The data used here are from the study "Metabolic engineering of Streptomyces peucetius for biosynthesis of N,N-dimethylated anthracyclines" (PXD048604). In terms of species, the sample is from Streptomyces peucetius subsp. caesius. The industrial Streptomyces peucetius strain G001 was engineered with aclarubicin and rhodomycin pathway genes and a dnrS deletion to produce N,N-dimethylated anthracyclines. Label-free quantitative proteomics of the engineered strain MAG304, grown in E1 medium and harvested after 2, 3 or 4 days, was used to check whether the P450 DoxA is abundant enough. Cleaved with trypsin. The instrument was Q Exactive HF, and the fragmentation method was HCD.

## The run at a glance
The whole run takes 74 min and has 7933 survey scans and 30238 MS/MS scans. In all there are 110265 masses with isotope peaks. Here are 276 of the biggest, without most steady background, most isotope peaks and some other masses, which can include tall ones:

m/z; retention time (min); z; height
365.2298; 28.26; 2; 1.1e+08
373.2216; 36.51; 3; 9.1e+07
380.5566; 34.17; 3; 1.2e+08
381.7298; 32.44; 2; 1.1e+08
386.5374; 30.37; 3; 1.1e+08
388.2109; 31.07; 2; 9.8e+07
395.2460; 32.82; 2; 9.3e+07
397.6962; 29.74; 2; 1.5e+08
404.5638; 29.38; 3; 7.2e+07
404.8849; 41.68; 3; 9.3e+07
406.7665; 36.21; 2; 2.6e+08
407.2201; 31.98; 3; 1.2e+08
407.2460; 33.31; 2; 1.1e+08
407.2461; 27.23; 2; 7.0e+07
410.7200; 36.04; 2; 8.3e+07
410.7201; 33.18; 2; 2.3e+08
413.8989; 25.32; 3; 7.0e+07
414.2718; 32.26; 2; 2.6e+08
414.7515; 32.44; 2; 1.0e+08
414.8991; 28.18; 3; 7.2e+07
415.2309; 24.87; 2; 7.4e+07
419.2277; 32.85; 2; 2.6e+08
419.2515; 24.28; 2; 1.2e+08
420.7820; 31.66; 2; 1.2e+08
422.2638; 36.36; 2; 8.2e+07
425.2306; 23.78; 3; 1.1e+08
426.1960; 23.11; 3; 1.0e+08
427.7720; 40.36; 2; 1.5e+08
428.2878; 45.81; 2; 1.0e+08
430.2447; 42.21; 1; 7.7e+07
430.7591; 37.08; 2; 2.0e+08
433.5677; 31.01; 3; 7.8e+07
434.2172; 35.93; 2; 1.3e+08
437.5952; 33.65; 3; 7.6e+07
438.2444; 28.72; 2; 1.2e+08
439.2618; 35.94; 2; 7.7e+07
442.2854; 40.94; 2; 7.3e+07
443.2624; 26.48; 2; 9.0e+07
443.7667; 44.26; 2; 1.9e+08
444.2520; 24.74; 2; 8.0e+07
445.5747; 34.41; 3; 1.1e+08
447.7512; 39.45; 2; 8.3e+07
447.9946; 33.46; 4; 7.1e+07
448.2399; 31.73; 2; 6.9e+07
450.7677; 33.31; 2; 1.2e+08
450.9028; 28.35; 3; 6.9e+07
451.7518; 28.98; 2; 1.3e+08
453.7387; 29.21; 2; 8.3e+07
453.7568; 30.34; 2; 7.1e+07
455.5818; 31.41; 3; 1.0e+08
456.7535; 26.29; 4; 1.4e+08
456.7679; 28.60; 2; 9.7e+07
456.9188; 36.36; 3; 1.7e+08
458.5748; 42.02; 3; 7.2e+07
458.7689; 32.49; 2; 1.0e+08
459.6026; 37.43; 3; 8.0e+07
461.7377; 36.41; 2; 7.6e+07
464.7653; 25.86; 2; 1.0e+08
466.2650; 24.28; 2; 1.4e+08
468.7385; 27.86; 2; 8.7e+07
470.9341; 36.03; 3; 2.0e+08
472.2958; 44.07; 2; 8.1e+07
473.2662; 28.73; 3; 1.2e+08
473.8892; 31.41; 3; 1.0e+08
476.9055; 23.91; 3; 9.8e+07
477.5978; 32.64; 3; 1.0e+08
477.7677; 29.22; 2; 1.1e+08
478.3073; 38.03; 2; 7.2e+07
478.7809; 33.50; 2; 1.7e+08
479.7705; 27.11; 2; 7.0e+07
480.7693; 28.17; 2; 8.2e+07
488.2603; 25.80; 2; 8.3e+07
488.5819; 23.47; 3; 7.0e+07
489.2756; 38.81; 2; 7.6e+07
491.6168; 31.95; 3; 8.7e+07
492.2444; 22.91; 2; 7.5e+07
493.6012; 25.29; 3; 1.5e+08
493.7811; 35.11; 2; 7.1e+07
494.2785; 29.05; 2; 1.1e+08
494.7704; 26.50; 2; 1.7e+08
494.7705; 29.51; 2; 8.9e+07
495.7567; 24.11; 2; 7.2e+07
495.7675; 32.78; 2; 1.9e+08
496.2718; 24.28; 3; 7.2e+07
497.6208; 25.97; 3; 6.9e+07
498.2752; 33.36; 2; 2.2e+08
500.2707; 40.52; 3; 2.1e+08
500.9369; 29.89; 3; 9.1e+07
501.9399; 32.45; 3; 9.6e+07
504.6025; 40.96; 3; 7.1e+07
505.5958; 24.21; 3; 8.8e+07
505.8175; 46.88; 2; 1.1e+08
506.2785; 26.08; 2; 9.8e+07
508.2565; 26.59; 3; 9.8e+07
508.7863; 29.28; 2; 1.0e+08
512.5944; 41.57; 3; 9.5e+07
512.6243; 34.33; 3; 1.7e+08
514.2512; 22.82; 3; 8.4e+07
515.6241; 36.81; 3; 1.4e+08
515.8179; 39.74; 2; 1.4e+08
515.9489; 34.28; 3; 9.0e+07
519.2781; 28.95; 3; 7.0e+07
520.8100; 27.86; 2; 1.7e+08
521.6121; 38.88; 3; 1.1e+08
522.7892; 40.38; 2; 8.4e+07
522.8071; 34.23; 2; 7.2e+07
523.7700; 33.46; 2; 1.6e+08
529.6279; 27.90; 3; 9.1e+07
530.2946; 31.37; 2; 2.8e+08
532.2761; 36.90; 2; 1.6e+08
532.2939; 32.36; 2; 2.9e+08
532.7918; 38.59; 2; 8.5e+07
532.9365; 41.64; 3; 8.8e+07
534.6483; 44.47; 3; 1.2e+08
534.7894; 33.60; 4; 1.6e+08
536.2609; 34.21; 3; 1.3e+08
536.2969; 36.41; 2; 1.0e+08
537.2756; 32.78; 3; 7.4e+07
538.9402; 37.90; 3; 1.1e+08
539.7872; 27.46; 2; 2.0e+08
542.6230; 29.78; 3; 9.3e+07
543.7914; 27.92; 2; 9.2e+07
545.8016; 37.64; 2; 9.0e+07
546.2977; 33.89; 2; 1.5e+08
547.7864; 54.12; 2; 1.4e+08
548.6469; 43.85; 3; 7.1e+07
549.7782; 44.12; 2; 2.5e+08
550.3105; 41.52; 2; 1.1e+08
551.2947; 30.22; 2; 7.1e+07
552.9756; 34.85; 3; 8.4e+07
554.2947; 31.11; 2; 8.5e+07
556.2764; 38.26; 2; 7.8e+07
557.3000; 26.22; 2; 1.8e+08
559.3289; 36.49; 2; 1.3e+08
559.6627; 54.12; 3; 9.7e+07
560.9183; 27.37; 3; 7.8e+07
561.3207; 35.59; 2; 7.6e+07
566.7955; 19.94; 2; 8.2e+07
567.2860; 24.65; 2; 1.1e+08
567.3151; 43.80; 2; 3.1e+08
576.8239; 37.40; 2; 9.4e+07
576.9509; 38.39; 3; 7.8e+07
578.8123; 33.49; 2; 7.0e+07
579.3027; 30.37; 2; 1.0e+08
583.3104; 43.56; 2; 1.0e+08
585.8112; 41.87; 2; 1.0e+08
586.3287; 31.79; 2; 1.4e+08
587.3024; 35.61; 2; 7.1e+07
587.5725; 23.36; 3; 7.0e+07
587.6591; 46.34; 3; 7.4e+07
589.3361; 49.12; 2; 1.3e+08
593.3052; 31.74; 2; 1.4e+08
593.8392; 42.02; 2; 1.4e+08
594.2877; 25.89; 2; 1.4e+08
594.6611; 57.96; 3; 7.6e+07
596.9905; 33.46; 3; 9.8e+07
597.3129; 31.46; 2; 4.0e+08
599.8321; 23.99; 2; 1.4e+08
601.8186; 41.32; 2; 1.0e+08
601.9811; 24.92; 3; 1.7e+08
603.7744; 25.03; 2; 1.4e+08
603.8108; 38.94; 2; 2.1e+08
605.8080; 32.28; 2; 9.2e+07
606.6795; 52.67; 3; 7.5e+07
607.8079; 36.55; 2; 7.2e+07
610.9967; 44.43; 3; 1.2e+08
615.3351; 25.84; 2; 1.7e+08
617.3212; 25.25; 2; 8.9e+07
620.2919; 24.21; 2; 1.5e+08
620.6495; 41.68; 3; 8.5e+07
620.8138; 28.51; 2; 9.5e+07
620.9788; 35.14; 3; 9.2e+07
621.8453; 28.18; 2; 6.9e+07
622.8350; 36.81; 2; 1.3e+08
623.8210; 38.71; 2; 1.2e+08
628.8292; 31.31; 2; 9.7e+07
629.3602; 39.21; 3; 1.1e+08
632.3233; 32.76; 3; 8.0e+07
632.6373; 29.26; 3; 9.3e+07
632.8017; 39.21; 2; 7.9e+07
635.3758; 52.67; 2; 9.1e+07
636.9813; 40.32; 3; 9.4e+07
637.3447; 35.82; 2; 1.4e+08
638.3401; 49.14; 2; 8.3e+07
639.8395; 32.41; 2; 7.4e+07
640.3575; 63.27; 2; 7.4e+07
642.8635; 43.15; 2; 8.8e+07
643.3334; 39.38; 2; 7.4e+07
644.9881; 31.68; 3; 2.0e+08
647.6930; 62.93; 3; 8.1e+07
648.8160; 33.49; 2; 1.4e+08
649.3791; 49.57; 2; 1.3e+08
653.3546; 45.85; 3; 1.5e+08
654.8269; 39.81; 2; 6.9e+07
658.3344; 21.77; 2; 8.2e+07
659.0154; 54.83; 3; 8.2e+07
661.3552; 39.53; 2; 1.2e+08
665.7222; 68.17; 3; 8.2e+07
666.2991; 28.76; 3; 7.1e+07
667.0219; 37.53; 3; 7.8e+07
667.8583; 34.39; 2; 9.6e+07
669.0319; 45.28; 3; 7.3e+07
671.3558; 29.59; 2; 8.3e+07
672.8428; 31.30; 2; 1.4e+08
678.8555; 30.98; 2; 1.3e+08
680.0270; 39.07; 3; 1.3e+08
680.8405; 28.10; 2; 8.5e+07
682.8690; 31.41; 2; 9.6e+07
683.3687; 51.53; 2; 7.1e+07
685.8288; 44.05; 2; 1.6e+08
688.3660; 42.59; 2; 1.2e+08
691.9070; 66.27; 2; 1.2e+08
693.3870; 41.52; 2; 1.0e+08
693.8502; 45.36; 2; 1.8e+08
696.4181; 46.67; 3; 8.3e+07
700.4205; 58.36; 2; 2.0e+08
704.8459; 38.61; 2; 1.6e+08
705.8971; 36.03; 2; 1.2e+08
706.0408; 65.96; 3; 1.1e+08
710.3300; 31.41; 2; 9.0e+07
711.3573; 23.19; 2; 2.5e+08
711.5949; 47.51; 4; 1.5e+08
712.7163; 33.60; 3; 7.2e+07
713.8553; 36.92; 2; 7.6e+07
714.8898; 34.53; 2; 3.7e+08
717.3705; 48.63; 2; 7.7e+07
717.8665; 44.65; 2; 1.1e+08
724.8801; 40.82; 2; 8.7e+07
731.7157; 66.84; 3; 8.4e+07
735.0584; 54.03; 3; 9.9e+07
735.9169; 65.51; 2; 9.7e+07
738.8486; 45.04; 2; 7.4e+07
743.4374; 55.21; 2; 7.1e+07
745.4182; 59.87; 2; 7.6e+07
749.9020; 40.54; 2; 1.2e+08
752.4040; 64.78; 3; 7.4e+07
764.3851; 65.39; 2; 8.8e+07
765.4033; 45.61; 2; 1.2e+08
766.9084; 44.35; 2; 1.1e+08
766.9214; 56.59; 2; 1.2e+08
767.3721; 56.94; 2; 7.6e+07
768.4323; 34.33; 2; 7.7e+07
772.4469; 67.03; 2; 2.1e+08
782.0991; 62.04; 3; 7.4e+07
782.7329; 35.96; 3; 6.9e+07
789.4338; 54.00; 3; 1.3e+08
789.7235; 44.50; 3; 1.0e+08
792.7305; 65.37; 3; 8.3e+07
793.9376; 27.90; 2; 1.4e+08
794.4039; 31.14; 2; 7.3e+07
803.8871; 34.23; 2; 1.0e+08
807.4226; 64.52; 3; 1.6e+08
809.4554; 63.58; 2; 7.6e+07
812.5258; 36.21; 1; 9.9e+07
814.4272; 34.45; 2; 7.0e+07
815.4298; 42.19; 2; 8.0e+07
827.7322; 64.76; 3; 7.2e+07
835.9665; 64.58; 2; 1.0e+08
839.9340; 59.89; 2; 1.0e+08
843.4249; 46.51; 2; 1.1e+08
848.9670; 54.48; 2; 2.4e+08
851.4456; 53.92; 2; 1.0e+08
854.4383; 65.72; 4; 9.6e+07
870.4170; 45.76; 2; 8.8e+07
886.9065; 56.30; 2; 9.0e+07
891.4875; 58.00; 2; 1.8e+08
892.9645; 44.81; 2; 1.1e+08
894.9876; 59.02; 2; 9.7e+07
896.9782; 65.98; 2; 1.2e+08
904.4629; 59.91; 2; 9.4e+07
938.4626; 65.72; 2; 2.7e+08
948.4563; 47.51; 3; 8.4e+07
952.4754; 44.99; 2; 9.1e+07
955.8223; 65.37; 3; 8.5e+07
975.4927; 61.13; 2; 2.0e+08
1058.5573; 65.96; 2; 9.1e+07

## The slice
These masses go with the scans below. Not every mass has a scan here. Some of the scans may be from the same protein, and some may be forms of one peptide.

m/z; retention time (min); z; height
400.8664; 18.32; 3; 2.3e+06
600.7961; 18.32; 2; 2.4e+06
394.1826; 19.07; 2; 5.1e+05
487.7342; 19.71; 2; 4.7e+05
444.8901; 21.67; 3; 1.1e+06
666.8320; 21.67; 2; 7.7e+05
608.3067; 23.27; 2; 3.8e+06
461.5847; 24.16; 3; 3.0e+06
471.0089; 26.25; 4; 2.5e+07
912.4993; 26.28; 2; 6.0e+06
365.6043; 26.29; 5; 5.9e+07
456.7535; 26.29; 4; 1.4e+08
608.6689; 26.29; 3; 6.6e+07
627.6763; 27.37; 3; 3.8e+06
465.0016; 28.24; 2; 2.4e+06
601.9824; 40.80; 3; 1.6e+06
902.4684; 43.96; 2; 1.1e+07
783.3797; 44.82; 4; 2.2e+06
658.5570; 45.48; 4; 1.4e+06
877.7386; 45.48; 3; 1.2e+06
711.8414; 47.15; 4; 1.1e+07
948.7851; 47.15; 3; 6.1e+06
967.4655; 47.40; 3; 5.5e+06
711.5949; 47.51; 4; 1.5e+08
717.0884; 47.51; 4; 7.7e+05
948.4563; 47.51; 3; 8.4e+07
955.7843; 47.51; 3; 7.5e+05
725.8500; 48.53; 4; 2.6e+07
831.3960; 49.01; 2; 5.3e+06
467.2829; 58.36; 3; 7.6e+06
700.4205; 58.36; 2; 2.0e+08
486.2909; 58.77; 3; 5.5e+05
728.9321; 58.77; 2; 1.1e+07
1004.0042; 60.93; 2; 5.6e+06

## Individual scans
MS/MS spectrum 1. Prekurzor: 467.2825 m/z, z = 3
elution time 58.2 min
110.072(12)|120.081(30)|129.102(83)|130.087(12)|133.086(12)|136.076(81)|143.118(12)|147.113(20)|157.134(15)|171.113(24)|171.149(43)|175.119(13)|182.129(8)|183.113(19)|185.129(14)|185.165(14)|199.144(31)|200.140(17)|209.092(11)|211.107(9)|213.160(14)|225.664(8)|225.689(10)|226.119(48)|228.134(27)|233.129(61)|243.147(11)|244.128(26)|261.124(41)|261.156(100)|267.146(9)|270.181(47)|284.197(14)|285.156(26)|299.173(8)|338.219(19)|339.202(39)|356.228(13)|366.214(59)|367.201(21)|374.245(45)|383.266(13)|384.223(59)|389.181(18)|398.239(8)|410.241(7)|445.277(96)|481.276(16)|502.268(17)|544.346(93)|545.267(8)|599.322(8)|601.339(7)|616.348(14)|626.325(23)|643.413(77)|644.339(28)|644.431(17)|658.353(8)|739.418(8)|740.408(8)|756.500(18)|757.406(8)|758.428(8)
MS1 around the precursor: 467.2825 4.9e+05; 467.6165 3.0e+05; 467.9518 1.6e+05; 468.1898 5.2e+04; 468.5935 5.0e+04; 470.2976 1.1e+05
Possible identities:
1. QVGVPYIVVALNK | 99%
Protein: Elongation factor Tu (tuf, A0ABY6ICY7)
Ion assignments:
y2+: 261.156
y4+: 445.277
y5+: 544.346
y1-H2O+: 129.102
imm(Y): 136.076
y6+: 643.413
PY-CO internal: 233.129
b4+: 384.223
b4-H2O+: 366.214
VVA internal: 270.181
VV-CO internal: 171.149
PY internal: 261.124
VV internal: 199.144
b6+: 644.339
b2+: 228.134
y2-NH3+: 244.128
b3+: 285.156
VA internal: 171.113
b6-H2O+: 626.325
b4-NH3+: 367.201
y1+: 147.113
y7+: 756.500
a2+: 200.140
b5+: 481.276
AL-CO internal: 157.134
IV internal: 213.160
a6+: 616.348
AL internal: 185.129
IV-CO internal: 185.165
VAL internal: 284.197
IVVA internal: 383.266
y3-H2O+: 356.228
y1-NH3+: 130.087
VA-CO internal: 143.118
y2-H2O+: 243.147
b3-H2O+: 267.146
b2-NH3+: 211.107
VALN internal: 398.239
ALN internal: 299.173
b7-H2O+: 739.418

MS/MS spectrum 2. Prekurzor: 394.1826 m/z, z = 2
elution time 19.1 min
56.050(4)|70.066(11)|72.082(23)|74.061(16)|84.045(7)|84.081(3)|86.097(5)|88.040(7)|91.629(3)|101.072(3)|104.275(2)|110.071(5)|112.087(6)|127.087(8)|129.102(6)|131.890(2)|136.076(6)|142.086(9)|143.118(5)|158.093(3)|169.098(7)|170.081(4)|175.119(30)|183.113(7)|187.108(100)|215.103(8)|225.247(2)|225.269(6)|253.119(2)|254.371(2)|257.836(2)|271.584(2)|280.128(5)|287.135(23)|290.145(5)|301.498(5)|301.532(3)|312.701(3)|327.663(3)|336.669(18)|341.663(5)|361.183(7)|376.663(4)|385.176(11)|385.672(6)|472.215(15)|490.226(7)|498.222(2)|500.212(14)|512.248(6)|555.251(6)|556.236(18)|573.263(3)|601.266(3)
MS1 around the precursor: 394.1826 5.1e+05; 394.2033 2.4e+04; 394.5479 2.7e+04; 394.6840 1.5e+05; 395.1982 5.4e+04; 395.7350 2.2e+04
Possible identities:
1. APEEADR | 99%
Protein: a variant or close relative of Elongation factor Tu (tuf, A0ABY6ICY7)
Ion assignments:
y1+: 175.119
y4-H2O+: 472.215
imm(P): 70.066
precursor-H2O++: 385.176
y4+: 490.226
imm(D): 88.040
imm(E-H2O): 84.045
y3+: 361.183
b2+: 169.098
precursor-NH3++: 385.672
imm(R-NH3): 112.087
b3-H2O+: 280.128
y2+: 290.145
y1-NH3+: 158.093
y5-H2O+: 601.266
b5+: 498.222

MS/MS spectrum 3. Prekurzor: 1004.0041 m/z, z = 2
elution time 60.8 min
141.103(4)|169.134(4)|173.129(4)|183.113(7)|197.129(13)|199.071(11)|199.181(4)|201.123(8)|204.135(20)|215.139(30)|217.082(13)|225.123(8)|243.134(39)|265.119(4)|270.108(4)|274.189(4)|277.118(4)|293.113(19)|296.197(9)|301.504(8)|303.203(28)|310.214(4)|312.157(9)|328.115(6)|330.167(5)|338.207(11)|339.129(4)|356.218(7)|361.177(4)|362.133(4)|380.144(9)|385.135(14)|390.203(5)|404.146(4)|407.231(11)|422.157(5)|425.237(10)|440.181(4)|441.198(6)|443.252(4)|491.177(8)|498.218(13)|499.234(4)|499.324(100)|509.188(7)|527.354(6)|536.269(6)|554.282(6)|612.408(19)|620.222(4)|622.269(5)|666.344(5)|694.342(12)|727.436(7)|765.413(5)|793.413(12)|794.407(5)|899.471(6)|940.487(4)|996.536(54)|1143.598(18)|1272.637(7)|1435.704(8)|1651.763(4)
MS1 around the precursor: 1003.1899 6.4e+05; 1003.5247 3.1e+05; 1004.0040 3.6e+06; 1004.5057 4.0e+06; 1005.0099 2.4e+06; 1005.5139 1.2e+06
Possible identities: no peptide assigned

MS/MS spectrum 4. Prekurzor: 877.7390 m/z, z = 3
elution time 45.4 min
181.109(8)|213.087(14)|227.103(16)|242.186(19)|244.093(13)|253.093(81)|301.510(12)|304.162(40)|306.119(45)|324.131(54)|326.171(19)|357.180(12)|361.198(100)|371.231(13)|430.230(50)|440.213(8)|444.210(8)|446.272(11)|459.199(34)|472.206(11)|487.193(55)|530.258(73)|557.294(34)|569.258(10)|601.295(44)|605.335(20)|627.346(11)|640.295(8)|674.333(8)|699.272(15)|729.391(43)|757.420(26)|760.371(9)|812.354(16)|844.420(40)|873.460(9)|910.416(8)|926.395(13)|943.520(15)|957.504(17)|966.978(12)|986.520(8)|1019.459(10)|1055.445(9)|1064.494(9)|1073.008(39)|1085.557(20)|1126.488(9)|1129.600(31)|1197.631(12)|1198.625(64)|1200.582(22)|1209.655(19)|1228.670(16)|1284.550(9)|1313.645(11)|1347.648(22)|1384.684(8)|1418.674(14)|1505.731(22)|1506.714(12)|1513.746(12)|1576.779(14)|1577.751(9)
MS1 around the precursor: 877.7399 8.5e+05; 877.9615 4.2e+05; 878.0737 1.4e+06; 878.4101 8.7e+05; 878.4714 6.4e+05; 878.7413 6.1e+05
Possible identities:
1. HDAYPDLNEASAFDQIDKAPEER | 99%
Protein: Elongation factor Tu (tuf, A0ABY6ICY7)
Ion assignments:
b2+: 253.093
y4+: 530.258
b4+: 487.193
b3+: 324.131
b3-H2O+: 306.119
y5+: 601.295
y6+: 729.391
y7+: 844.420
y2+: 304.162
y19++: 1073.008
a4+: 459.199
y13+: 1505.731
y11+: 1347.648
y10+: 1200.582
y9+: 1085.557
PDL internal: 326.171
y8+: 957.504
b7+: 812.354
PE internal: 227.103
b6+: 699.272
y14+: 1576.779
PD internal: 213.087
y12+: 1418.674
NE internal: 244.093
b8+: 926.395
LNE internal: 357.180
y17++: 966.978
DLNE internal: 472.206
PDLNE internal: 569.258
b12+: 1284.550
y19-NH3++: 1064.494
b9+: 1055.445
b10+: 1126.488
y16++: 910.416
PDLNEA internal: 640.295
PDLN internal: 440.213
y11++: 674.333

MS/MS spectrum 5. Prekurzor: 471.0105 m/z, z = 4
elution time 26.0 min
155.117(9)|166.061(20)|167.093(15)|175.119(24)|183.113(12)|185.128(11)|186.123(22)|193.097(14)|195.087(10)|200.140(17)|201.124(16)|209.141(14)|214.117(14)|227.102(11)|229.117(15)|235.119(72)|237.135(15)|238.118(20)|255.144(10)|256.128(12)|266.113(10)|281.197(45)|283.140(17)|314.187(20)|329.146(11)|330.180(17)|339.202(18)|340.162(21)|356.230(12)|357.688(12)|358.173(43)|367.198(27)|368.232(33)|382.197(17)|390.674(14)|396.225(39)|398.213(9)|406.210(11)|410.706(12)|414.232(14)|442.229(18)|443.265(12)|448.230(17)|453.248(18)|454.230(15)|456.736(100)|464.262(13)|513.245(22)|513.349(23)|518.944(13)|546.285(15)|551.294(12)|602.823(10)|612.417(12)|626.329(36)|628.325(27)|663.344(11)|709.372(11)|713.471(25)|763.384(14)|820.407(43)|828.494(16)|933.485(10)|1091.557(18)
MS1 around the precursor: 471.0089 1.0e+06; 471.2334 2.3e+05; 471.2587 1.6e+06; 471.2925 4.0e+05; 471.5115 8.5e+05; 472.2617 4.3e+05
Possible identities:
1. TKPHVNIGTIGHIDH[Carbamidomethyl]GK | 70%
2. TKPHVNIGTIGHIDHGK[Carbamidomethyl] | 5%
Protein: Elongation factor Tu (tuf, A0ABY6ICY7), if the peptide is right
Ion assignments for the leading candidate:
y7+: 820.407
y5+: 626.329
y4+: 513.245
y2-H2O+: 186.123
y10+: 1091.557
y6++: 382.197
PHVN internal: 448.230
y10++: 546.285
y6+: 763.384
b4+: 464.262
y14+++: 518.944
y15+++: 551.294
y7++: 410.706
y13++: 709.372
y8+: 933.485
y11++: 602.823
y3+: 398.213

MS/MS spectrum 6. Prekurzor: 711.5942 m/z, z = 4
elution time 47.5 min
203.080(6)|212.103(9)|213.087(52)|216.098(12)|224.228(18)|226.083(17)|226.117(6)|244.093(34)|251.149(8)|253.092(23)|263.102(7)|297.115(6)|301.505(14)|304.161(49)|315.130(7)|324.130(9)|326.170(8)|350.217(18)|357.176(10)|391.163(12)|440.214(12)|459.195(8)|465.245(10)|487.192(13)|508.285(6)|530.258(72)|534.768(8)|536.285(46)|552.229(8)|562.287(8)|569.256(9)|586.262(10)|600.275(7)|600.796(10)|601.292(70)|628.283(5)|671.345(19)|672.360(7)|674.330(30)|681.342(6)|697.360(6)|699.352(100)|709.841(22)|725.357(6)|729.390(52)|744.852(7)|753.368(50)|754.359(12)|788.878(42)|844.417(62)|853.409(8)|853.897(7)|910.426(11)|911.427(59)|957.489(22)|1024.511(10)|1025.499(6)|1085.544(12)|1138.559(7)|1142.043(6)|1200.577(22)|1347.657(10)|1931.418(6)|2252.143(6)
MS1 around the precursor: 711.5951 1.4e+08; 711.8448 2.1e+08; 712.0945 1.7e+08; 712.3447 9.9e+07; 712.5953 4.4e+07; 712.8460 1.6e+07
Against scan 4, this peptide measures about 212.15 Da heavier. Shared peaks include scan 4's y6+, y7+, y8+, y9+, y10+, y11+, y11++ and y16++. Moved by the same mass: scan 4's b2+ to 465.245 (b4+ here), b3+ to 536.285 (b5+ here), b4+ to 699.352 (b6+ here), b6+ to 911.427 (b8+ here), b7+ to 1024.511 (b9+ here).
Possible identities:
1. VLHDAYPDLNEASAFDQIDKAPEER | 99%
Protein: Elongation factor Tu (tuf, A0ABY6ICY7)
Ion assignments:
b6+: 699.352
y4+: 530.258
y5+: 601.292
y7+: 844.417
b8+: 911.427
y6+: 729.390
PD internal: 213.087
y13++: 753.368
y2+: 304.161
b5+: 536.285
y14++: 788.878
NE internal: 244.093
y11++: 674.330
HD internal: 253.092
y10+: 1200.577
y8+: 957.489
y12++: 709.841
b3+: 350.217
NE-H2O internal: 226.083
HDAY internal: 487.192
y9+: 1085.544
PDLN internal: 440.214
FDQ internal: 391.163
NE-CO internal: 216.098
y16++: 910.426
y10++: 600.796
y11+: 1347.657
b4+: 465.245
b9+: 1024.511
LNE internal: 357.176
PDLNE internal: 569.256
HDA internal: 324.130
y9-NH3++: 534.768
PDL internal: 326.170
y15++: 853.409
LH internal: 251.149
FD internal: 263.102
b10+: 1138.559
y13-NH3++: 744.852
NEA internal: 315.130
a5+: 508.285
b6-H2O+: 681.342

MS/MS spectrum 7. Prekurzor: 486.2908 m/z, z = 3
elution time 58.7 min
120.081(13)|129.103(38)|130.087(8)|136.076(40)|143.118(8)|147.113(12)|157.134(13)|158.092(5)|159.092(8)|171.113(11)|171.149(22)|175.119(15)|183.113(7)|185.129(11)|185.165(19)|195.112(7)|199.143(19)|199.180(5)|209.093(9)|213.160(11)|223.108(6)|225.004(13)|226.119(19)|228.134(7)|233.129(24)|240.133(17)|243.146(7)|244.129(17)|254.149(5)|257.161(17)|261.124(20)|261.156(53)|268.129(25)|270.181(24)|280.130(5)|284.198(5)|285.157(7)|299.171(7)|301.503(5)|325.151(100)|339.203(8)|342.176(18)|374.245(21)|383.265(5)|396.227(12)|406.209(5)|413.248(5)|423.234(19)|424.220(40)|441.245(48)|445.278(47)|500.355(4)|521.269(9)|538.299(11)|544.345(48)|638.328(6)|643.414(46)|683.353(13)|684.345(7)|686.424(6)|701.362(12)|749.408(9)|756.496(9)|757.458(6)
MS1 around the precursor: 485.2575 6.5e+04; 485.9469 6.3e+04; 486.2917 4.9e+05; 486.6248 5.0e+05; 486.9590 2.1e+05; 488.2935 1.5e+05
Against scan 1, the neutral mass is about 57.02 Da heavier. The peaks in common include that scan's y1+, y2+, y4+, y5+, y6+ and y7+. Moved by the same mass: that scan's b2+ to 285.157, b3+ to 342.176, b4+ to 441.245, b5+ to 538.299, b6+ to 701.362.
Possible identities:
1. [Carbamidomethyl]-QVGVPYIVVALNK | 60%
Protein: Elongation factor Tu (tuf, A0ABY6ICY7), if the peptide is right
Ion assignments:
b3-NH3+: 325.151
y2+: 261.156
y5+: 544.345
b4+: 441.245
y4+: 445.278
y6+: 643.414
imm(Y): 136.076
b4-NH3+: 424.220
y1-H2O+: 129.103
b2-NH3+: 268.129
VVA internal: 270.181
PY-CO internal: 233.129
VV-CO internal: 171.149
PY internal: 261.124
b4-H2O+: 423.234
IV-CO internal: 185.165
VV internal: 199.143
b3+: 342.176
y2-NH3+: 244.129
a2+: 257.161
b6-H2O+: 683.353
AL-CO internal: 157.134
y1+: 147.113
b6+: 701.362
VA internal: 171.113
IV internal: 213.160
b5+: 538.299
AL internal: 185.129
y7+: 756.496
b5-NH3+: 521.269
y1-NH3+: 130.087
VA-CO internal: 143.118
ALN internal: 299.171
y2-H2O+: 243.146
b2+: 285.157
LN internal: 228.134
a1+: 158.092
a4+: 413.248
VAL internal: 284.198
GVP internal: 254.149
IVVA internal: 383.265

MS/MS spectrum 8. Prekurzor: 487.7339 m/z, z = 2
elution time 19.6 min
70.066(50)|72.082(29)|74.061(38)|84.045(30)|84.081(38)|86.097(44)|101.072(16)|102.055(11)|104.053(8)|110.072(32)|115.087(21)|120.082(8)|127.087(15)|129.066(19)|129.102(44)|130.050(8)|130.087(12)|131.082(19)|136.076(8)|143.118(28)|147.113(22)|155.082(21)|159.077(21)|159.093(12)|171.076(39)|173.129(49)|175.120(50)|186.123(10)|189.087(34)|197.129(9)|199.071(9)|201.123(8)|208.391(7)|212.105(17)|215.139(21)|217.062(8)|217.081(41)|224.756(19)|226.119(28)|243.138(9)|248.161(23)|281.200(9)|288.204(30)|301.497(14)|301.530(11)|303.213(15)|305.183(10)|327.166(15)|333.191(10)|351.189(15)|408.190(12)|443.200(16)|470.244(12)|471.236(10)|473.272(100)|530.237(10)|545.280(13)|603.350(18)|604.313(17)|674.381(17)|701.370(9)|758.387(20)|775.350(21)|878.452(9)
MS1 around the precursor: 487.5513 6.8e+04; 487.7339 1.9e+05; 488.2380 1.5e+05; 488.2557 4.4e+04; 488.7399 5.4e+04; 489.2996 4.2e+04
Possible identities:
1. TDGPMPQTK | 99%
Protein: Elongation factor Tu (tuf, A0ABY6ICY7)
Ion assignments:
y4+: 473.272
imm(P): 70.066
y1-H2O+: 129.102
b2+: 217.081
a1+: 74.061
imm(K-NH3): 84.081
a2+: 189.087
imm(Q-NH3): 84.045
y2+: 248.161
y1+: 147.113
y7+: 758.387
y5+: 604.313
imm(Q): 101.072
PQT internal: 327.166
y6++: 351.189
y1-NH3+: 130.087
b2-H2O+: 199.071
y6+: 701.370
imm(M): 104.053

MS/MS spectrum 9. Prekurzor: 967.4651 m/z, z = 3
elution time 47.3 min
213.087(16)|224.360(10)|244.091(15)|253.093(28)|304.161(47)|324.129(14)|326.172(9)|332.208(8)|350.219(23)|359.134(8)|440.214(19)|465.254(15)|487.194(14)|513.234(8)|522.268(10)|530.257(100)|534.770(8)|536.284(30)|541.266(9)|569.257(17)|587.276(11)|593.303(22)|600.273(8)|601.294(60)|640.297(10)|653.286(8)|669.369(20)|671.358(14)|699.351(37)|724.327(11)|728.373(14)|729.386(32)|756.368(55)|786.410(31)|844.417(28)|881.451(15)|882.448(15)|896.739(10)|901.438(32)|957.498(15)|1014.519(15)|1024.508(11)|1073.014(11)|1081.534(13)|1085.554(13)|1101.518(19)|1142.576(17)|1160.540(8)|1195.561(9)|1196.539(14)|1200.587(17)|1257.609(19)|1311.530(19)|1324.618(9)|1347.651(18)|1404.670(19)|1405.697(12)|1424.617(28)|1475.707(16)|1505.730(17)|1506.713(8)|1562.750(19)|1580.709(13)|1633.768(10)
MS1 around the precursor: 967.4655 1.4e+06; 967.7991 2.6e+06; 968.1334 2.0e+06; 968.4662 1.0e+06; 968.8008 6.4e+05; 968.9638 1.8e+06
Possible identities:
1. VLHD[Carbamidomethyl]AYPDLNEASAFDQIDKAPEER | 40%
2. VLHDAYPD[Carbamidomethyl]LNEASAFDQIDKAPEER | 5%
Protein: Elongation factor Tu (tuf, A0ABY6ICY7), if the peptide is right
Ion assignments for the leading candidate:
y4+: 530.257
y5+: 601.294
b6+: 756.368
y2+: 304.161
y6+: 729.386
y7+: 844.417
b3+: 350.219
b5+: 593.303
PDLN internal: 440.214
y11+: 1347.651
y10+: 1200.587
PDLNE internal: 569.257
y13+: 1505.730
PD internal: 213.087
D[Carbamidomethyl]A internal: 244.091
y8+: 957.498
a6+: 728.373
b9+: 1081.534
y9+: 1085.554
y19++: 1073.014
PDLNEA internal: 640.297
y23+++: 896.739
b4+: 522.268
PDL internal: 326.172
b10+: 1195.561
b11+: 1324.618
b9++: 541.266
b3-H2O+: 332.208
y4-NH3+: 513.234
y9-NH3++: 534.770

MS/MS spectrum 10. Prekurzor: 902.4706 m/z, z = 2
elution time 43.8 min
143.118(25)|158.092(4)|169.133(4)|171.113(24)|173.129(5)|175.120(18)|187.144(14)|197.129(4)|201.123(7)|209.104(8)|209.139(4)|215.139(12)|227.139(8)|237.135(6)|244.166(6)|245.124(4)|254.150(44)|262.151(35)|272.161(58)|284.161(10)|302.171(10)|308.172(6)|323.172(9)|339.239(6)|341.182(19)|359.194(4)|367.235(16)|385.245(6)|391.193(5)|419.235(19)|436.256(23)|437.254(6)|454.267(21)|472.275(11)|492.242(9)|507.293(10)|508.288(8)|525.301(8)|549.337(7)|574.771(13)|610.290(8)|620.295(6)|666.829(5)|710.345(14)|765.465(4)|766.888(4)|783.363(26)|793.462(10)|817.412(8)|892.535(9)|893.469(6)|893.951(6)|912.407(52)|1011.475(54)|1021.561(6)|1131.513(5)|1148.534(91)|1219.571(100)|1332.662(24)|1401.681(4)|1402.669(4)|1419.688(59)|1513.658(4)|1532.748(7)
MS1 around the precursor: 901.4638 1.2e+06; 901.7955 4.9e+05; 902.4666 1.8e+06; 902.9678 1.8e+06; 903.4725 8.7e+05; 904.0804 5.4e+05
Possible identities:
1. GITISIAHVEYQTESR | 99%
Protein: Elongation factor Tu (tuf, A0ABY6ICY7)
Ion assignments:
y10+: 1219.571
y9+: 1148.534
y12+: 1419.688
b3+: 272.161
y8+: 1011.475
y7+: 912.407
b3-H2O+: 254.150
y2+: 262.151
y6+: 783.363
a2+: 143.118
b2+: 171.113
y11+: 1332.662
b5-H2O+: 454.267
y1+: 175.120
b4-H2O+: 367.235
IT-CO internal: 187.144
y12++: 710.345
y9++: 574.771
IT internal: 215.139
b5+: 472.275
b8+: 793.462
TIS internal: 302.171
TIS-H2O internal: 284.161
y4+: 492.242
AH internal: 209.104
y14++: 817.412
y10++: 610.290
IS internal: 201.123
HV internal: 237.135
y5+: 620.295
AHV internal: 308.172
a3+: 244.166
b4+: 385.245
precursor-NH3++: 893.951
b10+: 1021.561
y3+: 391.193
y11++: 666.829
IS-CO internal: 173.129
y9-NH3+: 1131.513
y12-NH3+: 1402.669
a8+: 765.465
y13++: 766.888
y2-NH3+: 245.124
y12-H2O+: 1401.681
IT-H2O internal: 197.129
y1-NH3+: 158.092
HV-CO internal: 209.139

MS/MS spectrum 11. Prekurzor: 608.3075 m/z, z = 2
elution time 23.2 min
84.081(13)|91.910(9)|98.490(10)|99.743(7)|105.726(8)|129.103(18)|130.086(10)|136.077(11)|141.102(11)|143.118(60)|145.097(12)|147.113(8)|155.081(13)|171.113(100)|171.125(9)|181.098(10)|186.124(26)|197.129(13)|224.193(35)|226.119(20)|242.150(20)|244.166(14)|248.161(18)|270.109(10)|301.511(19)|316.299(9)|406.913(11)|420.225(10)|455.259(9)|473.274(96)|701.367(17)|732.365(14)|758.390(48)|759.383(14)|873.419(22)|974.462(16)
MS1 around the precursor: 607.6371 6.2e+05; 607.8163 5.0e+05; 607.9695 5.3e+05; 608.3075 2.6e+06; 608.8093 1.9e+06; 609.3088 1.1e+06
Against scan 8, the neutral mass is about 241.15 Da heavier. Recurring here: that scan's y1+, y2+, y4+, y6+ and y7+.
Possible identities:
1. VAATDGPMPQTK | 99%
Protein: Elongation factor Tu (tuf, A0ABY6ICY7)
Ion assignments:
b2+: 171.113
y4+: 473.274
a2+: 143.118
y7+: 758.390
y8+: 873.419
b3+: 242.150
PQ internal: 226.119
y1-H2O+: 129.103
y2+: 248.161
y6+: 701.367
y9+: 974.462
imm(K-NH3): 84.081
GP internal: 155.081
y1-NH3+: 130.086
DGP internal: 270.109
y4-H2O+: 455.259
y1+: 147.113

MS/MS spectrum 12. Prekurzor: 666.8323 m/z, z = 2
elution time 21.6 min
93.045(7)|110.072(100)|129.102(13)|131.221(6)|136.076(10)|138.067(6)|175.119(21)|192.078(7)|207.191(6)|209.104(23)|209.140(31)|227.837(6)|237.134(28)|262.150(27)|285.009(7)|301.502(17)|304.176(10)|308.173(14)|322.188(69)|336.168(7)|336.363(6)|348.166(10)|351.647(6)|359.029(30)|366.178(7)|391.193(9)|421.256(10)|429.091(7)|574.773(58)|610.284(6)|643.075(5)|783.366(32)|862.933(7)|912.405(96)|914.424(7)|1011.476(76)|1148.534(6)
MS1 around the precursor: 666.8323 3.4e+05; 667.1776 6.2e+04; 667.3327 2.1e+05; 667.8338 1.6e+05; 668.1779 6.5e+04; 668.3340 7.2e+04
Relative to scan 10, the neutral mass is about 471.28 Da lighter. Recurring here: that scan's y2+, y3+, y6+, y7+, y8+, y9+, y9++ and y10++. Moved by the same mass: that scan's b8+ to 322.188 (b3+ here).
Possible identities:
1. IAHVEYQTESR | 99%
Protein: Elongation factor Tu (tuf, A0ABY6ICY7)
Ion assignments:
imm(H): 110.072
y7+: 912.405
y8+: 1011.476
b3+: 322.188
y9++: 574.773
y6+: 783.366
HV-CO internal: 209.140
HV internal: 237.134
y2+: 262.150
AH internal: 209.104
y1+: 175.119
AHV internal: 308.173
b4+: 421.256
HVE-H2O internal: 348.166
imm(Y): 136.076
b3-H2O+: 304.176
y3+: 391.193
HVE internal: 366.178
y9+: 1148.534
y10++: 610.284

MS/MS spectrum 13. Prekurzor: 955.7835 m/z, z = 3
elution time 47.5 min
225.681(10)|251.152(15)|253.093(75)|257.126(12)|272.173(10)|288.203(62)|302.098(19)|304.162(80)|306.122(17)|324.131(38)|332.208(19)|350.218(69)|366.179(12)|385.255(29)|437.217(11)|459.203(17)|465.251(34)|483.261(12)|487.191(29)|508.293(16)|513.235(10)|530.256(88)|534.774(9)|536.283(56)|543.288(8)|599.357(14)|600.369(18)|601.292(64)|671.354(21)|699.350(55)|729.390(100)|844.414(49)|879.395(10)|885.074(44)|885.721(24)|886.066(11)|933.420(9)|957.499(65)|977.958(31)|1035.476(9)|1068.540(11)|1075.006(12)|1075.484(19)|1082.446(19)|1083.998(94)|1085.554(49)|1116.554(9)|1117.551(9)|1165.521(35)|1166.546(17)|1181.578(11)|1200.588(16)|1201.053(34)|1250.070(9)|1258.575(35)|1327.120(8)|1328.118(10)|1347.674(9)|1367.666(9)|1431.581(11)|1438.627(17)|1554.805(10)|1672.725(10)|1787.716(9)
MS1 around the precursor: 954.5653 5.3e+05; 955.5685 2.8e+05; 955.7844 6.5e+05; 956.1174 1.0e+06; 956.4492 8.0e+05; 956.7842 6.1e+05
Compared with scan 6, the neutral mass is about 21.98 Da heavier. The peaks in common include that scan's y4+, y5+, y6+, y7+, y8+, y9+, y10+ and y11+.
Possible identities:
1. VLHDAYPDLNEASAFDQIDKAPEER plus a sodium ion in place of a proton (+21.982 Da), site not determined | 90%
Protein: Elongation factor Tu (tuf, A0ABY6ICY7)
Ion assignments:
y6+: 729.390
y19++: 1083.998
y4+: 530.256
y2+: 304.162
HD internal: 253.093
b3+: 350.218
y8+: 957.499
y5+: 601.292
b5+: 536.283
b6+: 699.350
y7+: 844.414
y9+: 1085.554
HDA internal: 324.131
y20++: 1165.521
y22++: 1258.575
b4+: 465.251
y21++: 1201.053
y17++: 977.958
HDAY internal: 487.191
a6+: 671.354
b3-H2O+: 332.208
y19-NH3++: 1075.484
y10+: 1200.588
LH internal: 251.152
y19-H2O++: 1075.006
LHD internal: 366.179
LHDA internal: 437.217
y9-NH3+: 1068.540
y4-NH3+: 513.235
y18++: 1035.476
y9-NH3++: 534.774
y11+: 1347.674
y9++: 543.288

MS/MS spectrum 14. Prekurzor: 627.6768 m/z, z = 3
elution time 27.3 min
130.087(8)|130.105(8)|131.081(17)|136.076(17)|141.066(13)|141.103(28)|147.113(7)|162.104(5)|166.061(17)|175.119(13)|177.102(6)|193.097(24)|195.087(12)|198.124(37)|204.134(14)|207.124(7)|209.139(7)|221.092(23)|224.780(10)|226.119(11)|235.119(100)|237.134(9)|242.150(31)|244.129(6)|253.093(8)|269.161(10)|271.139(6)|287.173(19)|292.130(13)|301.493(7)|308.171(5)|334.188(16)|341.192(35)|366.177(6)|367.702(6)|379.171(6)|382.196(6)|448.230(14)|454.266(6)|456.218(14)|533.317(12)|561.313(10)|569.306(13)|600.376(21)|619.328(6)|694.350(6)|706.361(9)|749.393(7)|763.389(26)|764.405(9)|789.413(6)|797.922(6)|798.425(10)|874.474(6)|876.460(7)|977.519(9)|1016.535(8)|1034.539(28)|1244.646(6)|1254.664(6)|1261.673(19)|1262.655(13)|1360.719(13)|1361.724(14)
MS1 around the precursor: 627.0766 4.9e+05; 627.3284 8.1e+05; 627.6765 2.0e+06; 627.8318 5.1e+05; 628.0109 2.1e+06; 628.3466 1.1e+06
Possible identities:
1. [Carbamidomethyl]-TKPHVNIGTIGHIDHGK | 45%
2. TK[Carbamidomethyl]PHVNIGTIGHIDHGK | 25%
Protein: Elongation factor Tu (tuf, A0ABY6ICY7), if the peptide is right
Ion assignments for the leading candidate:
y3+: 341.192
y10+: 1034.539
y7+: 763.389
b2+: 287.173
y12+: 1261.673
a1+: 131.081
PHV internal: 334.188
PHVN internal: 448.230
y4+: 456.218
y13+ M+1: 1361.724
y2+: 204.134
y13+: 1360.719
y5+: 569.306
y15++ M+1: 798.425
PHVNI internal: 561.313
b2-H2O+: 269.161
y6+: 706.361
y9+: 977.519
y10-H2O+: 1016.535
y1-NH3+: 130.087
y14++: 749.393
y8+: 876.460
y1+: 147.113
y15-NH3++: 789.413
y12-NH3+: 1244.646
b6++: 367.702
y7++: 382.196
HID internal: 366.177
y15++: 797.922
IGH internal: 308.171

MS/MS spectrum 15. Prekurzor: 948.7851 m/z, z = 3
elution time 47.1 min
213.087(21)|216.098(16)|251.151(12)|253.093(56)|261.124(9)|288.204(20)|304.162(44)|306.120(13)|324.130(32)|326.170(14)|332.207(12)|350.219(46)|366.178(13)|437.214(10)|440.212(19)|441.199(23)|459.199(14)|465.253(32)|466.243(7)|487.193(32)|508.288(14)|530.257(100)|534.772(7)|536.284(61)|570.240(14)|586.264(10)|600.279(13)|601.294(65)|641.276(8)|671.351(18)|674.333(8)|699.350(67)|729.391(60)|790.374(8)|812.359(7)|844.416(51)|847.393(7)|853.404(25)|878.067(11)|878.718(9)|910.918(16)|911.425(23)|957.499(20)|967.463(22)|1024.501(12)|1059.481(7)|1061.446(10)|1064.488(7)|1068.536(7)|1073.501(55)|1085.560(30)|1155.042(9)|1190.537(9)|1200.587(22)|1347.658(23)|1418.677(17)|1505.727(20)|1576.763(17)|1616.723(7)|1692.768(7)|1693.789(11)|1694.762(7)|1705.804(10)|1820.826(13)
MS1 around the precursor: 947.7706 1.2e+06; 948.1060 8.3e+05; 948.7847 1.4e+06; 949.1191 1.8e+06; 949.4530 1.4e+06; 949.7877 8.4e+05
Against scan 6, the neutral mass is about 0.99 Da heavier. Recurring here: scan 6's y6+, y7+, y8+, y9+, y10+, y11+, y11++ and y15++. Shifted by that mass, divided by the ion's charge: scan 6's y16++ to 910.918.
Possible identities:
1. VLHDAYPDLN[Deamidated]EASAFDQIDKAPEER | 99%
Protein: Elongation factor Tu (tuf, A0ABY6ICY7)
Ion assignments:
y4+: 530.257
b6+: 699.350
y5+: 601.294
b5+: 536.284
y6+: 729.391
HD internal: 253.093
y19++: 1073.501
y7+: 844.416
b3+: 350.219
y2+: 304.162
HDAY internal: 487.193
HDA internal: 324.130
y9+: 1085.560
y15++: 853.404
y11+: 1347.658
PDLN[Deamidated] internal: 441.199
b8+: 911.425
y10+: 1200.587
y17++: 967.463
PD internal: 213.087
y8+: 957.499
y13+: 1505.727
a6+: 671.351
y14+: 1576.763
y16++: 910.918
PDL internal: 326.170
a5+: 508.288
PDLN[Deamidated]E internal: 570.240
y16+: 1820.826
LHD internal: 366.178
LH internal: 251.151
b9+: 1024.501
b3-H2O+: 332.207
y23+++: 878.067
LHDA internal: 437.214
y15+: 1705.804
y20++: 1155.042
YP internal: 261.124
PDLN[Deamidated]EA internal: 641.276
y11++: 674.333
y19-H2O++: 1064.488
y9-NH3+: 1068.536
y9-NH3++: 534.772

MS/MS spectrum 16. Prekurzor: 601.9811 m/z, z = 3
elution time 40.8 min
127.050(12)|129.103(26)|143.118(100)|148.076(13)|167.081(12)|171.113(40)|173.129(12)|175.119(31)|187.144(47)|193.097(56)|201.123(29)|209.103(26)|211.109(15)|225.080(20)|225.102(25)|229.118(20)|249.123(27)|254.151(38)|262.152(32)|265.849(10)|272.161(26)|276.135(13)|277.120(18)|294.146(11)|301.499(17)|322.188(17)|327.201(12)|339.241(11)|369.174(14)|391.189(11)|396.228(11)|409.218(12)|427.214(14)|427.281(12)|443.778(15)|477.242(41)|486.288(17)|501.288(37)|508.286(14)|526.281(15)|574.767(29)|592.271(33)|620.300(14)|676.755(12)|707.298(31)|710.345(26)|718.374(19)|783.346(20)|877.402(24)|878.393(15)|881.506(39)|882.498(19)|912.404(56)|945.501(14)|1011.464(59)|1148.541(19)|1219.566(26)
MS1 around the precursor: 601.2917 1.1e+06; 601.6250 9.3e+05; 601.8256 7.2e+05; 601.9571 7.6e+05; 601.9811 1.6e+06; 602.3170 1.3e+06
The same neutral mass as scan 10, at another charge, but 3 min earlier. Recurring here: scan 10's y3+, y5+, y7+, y8+, y9+, y9++, y10+ and y12++.
Possible identities:
1. GITISIAHVEYQTESR | 99%
Protein: Elongation factor Tu (tuf, A0ABY6ICY7)
Ion assignments:
a2+: 143.118
y8+: 1011.464
y7+: 912.404
b2+: 171.113
b3-H2O+: 254.151
y2+: 262.152
y1+: 175.119
y9++: 574.767
y12++: 710.345
y10+: 1219.566
b3+: 272.161
y9+: 1148.541
IAH internal: 322.188
y5+: 620.300
SIAH internal: 409.218
y3+: 391.189

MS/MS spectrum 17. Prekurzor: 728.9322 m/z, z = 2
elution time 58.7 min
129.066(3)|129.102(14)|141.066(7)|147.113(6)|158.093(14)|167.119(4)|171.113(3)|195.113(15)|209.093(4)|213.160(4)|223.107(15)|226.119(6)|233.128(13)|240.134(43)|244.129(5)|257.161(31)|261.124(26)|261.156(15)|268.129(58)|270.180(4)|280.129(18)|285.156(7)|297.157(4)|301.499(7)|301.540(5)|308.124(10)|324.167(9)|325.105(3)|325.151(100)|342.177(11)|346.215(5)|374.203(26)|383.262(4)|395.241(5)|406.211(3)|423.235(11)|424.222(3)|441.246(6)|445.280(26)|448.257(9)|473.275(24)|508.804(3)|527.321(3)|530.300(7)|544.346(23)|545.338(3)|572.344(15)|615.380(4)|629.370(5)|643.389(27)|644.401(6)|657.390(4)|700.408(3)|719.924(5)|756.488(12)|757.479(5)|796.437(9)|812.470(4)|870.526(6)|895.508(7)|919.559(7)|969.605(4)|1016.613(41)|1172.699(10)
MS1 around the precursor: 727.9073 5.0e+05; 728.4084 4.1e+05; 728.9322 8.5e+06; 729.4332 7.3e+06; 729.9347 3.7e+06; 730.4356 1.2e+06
Possible identities: unassigned

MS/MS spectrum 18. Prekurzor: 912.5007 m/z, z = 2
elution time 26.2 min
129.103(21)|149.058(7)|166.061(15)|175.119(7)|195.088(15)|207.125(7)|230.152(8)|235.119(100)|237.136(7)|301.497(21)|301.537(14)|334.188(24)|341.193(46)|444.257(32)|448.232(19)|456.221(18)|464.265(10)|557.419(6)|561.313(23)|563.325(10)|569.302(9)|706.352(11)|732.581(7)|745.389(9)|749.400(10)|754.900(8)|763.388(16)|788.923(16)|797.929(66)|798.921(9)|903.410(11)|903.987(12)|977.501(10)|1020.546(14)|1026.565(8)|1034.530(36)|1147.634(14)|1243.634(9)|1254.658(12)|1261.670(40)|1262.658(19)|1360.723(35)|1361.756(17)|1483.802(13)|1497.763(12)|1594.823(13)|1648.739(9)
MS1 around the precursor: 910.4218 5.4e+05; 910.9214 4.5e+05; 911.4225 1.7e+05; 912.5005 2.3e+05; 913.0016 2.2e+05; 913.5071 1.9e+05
Possible identities:
1. TKPHVNIGTIGHIDHGK | 99%
Protein: Elongation factor Tu (tuf, A0ABY6ICY7)
Ion assignments:
PH internal: 235.119
y15++: 797.929
y3+: 341.193
y12+: 1261.670
y10+: 1034.530
y13+: 1360.723
PHV internal: 334.188
PHVNI internal: 561.313
y1-H2O+: 129.103
PHVN internal: 448.232
y4+: 456.221
y7+: 763.388
y15-H2O++: 788.923
GH internal: 195.088
y11+: 1147.634
b14+: 1483.802
y15+: 1594.823
y14+: 1497.763
precursor-NH3++: 903.987
y6+: 706.352
b4+: 464.265
y14++: 749.400
y9+: 977.501
b5+: 563.325
y5+: 569.302
y12-H2O+: 1243.634
b2+: 230.152
HV internal: 237.136
PH-CO internal: 207.125

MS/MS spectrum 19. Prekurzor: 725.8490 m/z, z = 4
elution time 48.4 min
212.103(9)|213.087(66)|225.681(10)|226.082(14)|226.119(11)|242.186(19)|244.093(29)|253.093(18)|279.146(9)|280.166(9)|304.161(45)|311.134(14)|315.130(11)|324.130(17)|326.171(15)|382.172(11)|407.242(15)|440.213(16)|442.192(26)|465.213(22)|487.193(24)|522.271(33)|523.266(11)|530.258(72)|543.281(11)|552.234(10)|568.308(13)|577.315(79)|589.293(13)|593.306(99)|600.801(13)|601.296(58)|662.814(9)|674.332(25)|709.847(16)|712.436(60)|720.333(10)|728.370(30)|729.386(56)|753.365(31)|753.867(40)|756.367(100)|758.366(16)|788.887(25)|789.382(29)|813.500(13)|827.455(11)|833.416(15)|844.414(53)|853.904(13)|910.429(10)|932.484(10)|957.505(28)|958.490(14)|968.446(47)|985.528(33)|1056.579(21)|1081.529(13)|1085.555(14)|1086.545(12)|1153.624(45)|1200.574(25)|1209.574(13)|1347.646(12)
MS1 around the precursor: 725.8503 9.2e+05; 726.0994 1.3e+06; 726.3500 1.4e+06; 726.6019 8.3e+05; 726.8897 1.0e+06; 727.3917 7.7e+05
Compared with scan 6, this peptide measures about 57.02 Da heavier. The peaks in common include scan 6's y10+, y10++, y11+, y11++, y12++, y13++, y14++ and y16++. Shifted by that mass: scan 6's b3+ to 407.242, b4+ to 522.271, b5+ to 593.306, b6+ to 756.367, b8+ to 968.446.
Possible identities:
1. [Carbamidomethyl]-VLHDAYPDLNEASAFDQIDKAPEER | 60%
2. VLH[Carbamidomethyl]DAYPDLNEASAFDQIDKAPEER | 15%
Protein: Elongation factor Tu (tuf, A0ABY6ICY7), if the peptide is right
Ion assignments for the leading candidate:
b6+: 756.367
b5+: 593.306
y4+: 530.258
PD internal: 213.087
y5+: 601.296
y6+: 729.386
y7+: 844.414
b8+: 968.446
y2+: 304.161
y13++ M+1: 753.867
b4+: 522.271
y13++: 753.365
a6+: 728.370
NE internal: 244.093
y14++ M+1: 789.382
y8+: 957.505
y10+: 1200.574
y14++: 788.887
y11++: 674.332
HDAY internal: 487.193
a2+: 242.186
HD internal: 253.093
HDA internal: 324.130
PDLN internal: 440.213
y12++: 709.847
b3+: 407.242
PDL internal: 326.171
NE-H2O internal: 226.082
y9+: 1085.555
b10-H2O++: 589.293
b9+: 1081.529
y10++: 600.801
y11+: 1347.646
NEA internal: 315.130
y9++: 543.281
y16++: 910.429
b11++: 662.814

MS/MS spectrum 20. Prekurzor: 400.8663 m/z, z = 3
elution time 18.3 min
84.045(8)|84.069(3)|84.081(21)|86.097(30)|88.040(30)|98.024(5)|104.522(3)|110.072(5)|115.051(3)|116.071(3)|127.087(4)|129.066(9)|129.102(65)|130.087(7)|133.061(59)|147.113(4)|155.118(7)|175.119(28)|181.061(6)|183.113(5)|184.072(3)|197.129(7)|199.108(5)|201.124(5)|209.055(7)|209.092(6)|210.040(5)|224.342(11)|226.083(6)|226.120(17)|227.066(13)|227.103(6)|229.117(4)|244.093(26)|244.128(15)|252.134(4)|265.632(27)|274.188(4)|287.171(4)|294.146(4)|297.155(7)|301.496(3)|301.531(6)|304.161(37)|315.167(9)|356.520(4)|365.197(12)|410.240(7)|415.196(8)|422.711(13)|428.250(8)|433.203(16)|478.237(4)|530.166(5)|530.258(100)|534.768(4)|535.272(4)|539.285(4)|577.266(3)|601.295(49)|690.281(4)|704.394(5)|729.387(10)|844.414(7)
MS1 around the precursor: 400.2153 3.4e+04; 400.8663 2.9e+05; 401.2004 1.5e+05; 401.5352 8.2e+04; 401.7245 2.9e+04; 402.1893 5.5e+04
Relative to scan 4, this peptide measures about 1430.62 Da lighter. Shared peaks include scan 4's y2+, y4+, y5+, y6+ and y7+.
Possible identities:
1. DQIDKAPEER | 99%
Protein: Elongation factor Tu (tuf, A0ABY6ICY7)
Ion assignments:
y4+: 530.258
y5+: 601.295
y2+: 304.161
imm(L/I): 86.097
a1+: 88.040
y1+: 175.119
y4++: 265.632
b2+: 244.093
imm(K-NH3): 84.081
y3+: 433.203
DK internal: 244.128
y7++: 422.711
b2-NH3+: 227.066
y6++: 365.197
y6+: 729.387
DKA internal: 315.167
imm(E-H2O): 84.045
y3-H2O+: 415.196
IDKA internal: 428.250
y7+: 844.414
PE-H2O internal: 209.092
PE internal: 227.103
b2-H2O+: 226.083
ID-CO internal: 201.124
PE-CO internal: 199.108
ID internal: 229.117
y9-NH3++ M+1: 535.272
y9-NH3++: 534.768

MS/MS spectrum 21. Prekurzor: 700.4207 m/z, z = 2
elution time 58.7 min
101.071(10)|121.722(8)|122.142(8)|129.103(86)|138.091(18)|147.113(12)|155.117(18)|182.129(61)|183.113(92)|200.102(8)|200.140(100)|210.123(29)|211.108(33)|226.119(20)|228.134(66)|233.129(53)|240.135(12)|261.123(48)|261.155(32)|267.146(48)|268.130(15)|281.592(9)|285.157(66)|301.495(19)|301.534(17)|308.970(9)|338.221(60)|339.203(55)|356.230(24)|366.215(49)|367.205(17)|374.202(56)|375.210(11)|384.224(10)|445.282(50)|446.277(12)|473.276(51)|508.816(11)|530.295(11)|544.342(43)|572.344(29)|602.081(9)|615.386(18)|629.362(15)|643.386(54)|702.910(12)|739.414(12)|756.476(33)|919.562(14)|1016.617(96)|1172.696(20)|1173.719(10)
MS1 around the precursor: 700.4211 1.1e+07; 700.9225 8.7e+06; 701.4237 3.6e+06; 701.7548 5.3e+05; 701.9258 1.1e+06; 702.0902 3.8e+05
The same neutral mass as scan 1, in a different charge state and at about the same time. The peaks in common include that scan's b2+, b3+, b4+, y1+, y2+, y4+ and y5+.
Possible identities:
1. QVGVPYIVVALNK | 99%
Protein: Elongation factor Tu (tuf, A0ABY6ICY7)
Ion assignments:
a2+: 200.140
y9+: 1016.617
y1-H2O+: 129.103
b3+: 285.157
b2+: 228.134
PYIVVA internal: 643.386
PY-CO internal: 233.129
VPYI internal: 473.276
y4+: 445.282
b4-H2O+: 366.215
PY internal: 261.123
b3-H2O+: 267.146
y5+: 544.342
b2-NH3+: 211.108
y2+: 261.155
PYIVV internal: 572.344
b2-H2O+: 210.123
y3-H2O+: 356.230
y11+: 1172.696
b3-NH3+: 268.130
y8+: 919.562
b7-H2O+: 739.414
y1+: 147.113
y9++: 508.816
a1+: 101.071
b4+: 384.224

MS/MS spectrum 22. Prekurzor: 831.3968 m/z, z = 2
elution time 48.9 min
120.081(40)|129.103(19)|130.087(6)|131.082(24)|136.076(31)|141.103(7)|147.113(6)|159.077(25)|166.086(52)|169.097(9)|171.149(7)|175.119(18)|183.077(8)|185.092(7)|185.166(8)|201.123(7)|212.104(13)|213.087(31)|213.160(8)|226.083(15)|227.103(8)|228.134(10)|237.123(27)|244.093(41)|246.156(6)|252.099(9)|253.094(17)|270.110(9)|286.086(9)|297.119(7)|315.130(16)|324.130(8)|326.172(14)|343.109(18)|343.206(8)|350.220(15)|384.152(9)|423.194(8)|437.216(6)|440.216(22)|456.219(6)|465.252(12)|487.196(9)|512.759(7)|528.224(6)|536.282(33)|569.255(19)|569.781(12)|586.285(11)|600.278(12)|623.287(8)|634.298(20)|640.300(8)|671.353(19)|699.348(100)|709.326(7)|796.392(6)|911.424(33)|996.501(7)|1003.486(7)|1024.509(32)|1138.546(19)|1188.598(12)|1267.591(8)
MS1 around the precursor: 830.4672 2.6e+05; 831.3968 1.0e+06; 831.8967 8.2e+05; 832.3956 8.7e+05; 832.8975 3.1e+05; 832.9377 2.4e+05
Compared with scan 6, the neutral mass is about 1181.57 Da lighter. Shared peaks include that scan's b3+, b4+, b5+, b6+, b8+, b9+ and b10+. Shifted by that mass: that scan's y11+ to 166.086 (y1+ here).
Possible identities:
1. VLHDAYPDLNEASAF | 99%
Protein: Elongation factor Tu (tuf, A0ABY6ICY7)
Ion assignments:
b6+: 699.348
y1+: 166.086
NE internal: 244.093
imm(F): 120.081
b5+: 536.282
b8+: 911.424
b9+: 1024.509
PD internal: 213.087
imm(Y): 136.076
y2+: 237.123
AS internal: 159.077
AS-CO internal: 131.082
PDLN internal: 440.216
b11++: 634.298
a6+: 671.353
PDLNE internal: 569.255
b10+: 1138.546
HD internal: 253.094
NEA internal: 315.130
NE-H2O internal: 226.083
b3+: 350.220
PDL internal: 326.172
b10++: 569.781
b4+: 465.252
LN internal: 228.134
HDAY internal: 487.196
b2+: 213.160
b11+: 1267.591
HDA internal: 324.130
a2+: 185.166
PD-CO internal: 185.092
b9++: 512.759
NEA-H2O internal: 297.119
b7+: 796.392
b8++: 456.219
LHDA internal: 437.216

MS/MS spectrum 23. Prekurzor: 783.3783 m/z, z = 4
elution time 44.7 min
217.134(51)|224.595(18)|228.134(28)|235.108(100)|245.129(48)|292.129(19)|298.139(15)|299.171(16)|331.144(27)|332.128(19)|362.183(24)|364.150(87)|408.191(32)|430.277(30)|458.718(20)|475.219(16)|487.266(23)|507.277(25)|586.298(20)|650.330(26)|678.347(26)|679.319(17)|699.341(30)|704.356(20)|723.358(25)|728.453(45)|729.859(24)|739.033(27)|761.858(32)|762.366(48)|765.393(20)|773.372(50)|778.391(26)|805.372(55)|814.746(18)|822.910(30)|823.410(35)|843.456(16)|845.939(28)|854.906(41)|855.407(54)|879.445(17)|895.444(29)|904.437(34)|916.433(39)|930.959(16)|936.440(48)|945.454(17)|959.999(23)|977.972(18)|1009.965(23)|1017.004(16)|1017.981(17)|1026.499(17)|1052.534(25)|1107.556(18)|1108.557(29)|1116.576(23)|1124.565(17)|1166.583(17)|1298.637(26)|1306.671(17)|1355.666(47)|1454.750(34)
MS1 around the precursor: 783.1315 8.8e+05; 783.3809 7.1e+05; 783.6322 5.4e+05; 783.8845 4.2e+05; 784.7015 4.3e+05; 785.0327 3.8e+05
Possible identities:
1. VLHDAYPDLN[Deamidated]EASAFDQIDKAPEERQR with an M+2 precursor | 50%
2. VLHDAYPDLNEASAFDQIDKAPEERQR with an M+3 precursor | 5%
Protein: Elongation factor Tu (tuf, A0ABY6ICY7), if the peptide is right
Ion assignments for the leading candidate:
b6+: 699.341
y15++: 895.444
precursor-H2O++++: 778.391
y8++: 507.277
y16++: 930.959

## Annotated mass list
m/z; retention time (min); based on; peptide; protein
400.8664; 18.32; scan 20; DQIDKAPEER; tuf
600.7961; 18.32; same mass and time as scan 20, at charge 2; DQIDKAPEER; tuf
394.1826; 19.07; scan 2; APEEADR; a variant or close relative of tuf
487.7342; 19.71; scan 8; TDGPMPQTK; tuf
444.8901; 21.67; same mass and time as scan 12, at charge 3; IAHVEYQTESR; tuf
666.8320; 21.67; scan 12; IAHVEYQTESR; tuf
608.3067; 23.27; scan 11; VAATDGPMPQTK; tuf
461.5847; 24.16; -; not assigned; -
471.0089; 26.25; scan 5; TKPHVNIGTIGHIDH[Carbamidomethyl]GK (uncertain); tuf, if the peptide is right
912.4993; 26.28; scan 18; TKPHVNIGTIGHIDHGK; tuf
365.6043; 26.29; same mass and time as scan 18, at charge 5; TKPHVNIGTIGHIDHGK; tuf
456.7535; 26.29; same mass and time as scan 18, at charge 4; TKPHVNIGTIGHIDHGK; tuf
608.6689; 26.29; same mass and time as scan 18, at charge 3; TKPHVNIGTIGHIDHGK; tuf
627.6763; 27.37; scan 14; [Carbamidomethyl]-TKPHVNIGTIGHIDHGK (only a guess); tuf, if the peptide is right
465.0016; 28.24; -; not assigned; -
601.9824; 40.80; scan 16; GITISIAHVEYQTESR; tuf
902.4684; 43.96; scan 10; GITISIAHVEYQTESR; tuf
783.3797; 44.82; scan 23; VLHDAYPDLN[Deamidated]EASAFDQIDKAPEERQR with an M+2 precursor (uncertain); tuf, if the peptide is right
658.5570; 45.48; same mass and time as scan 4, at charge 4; HDAYPDLNEASAFDQIDKAPEER; tuf
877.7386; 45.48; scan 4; HDAYPDLNEASAFDQIDKAPEER; tuf
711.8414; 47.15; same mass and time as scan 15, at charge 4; VLHDAYPDLN[Deamidated]EASAFDQIDKAPEER; tuf
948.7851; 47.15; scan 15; VLHDAYPDLN[Deamidated]EASAFDQIDKAPEER; tuf
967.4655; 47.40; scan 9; VLHD[Carbamidomethyl]AYPDLNEASAFDQIDKAPEER (only a guess); tuf, if the peptide is right
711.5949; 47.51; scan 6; VLHDAYPDLNEASAFDQIDKAPEER; tuf
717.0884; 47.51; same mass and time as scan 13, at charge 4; VLHDAYPDLNEASAFDQIDKAPEER and a sodium ion in place of a proton (+21.982 Da), position not fixed by the fragments; tuf
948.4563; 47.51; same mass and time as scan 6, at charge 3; VLHDAYPDLNEASAFDQIDKAPEER; tuf
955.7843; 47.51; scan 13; VLHDAYPDLNEASAFDQIDKAPEER with a sodium ion in place of a proton (+21.982 Da); the site is not settled; tuf
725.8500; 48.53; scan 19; [Carbamidomethyl]-VLHDAYPDLNEASAFDQIDKAPEER (uncertain); tuf, if the peptide is right
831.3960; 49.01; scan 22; VLHDAYPDLNEASAF; tuf
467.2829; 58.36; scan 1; QVGVPYIVVALNK; tuf
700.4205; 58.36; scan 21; QVGVPYIVVALNK; tuf
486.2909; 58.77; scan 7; [Carbamidomethyl]-QVGVPYIVVALNK (uncertain); tuf, if the peptide is right
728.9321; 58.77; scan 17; not assigned; -
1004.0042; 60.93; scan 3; not assigned; -

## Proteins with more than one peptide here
- Scans 1, 2, 4, 6, 8, 10, 11, 12, 13, 15, 16, 18, 20, 21 and 22: 11 peptides of Elongation factor Tu (tuf, A0ABY6ICY7) or of its close relatives. Scans 5, 7, 9, 14, 19 and 23 may belong here too.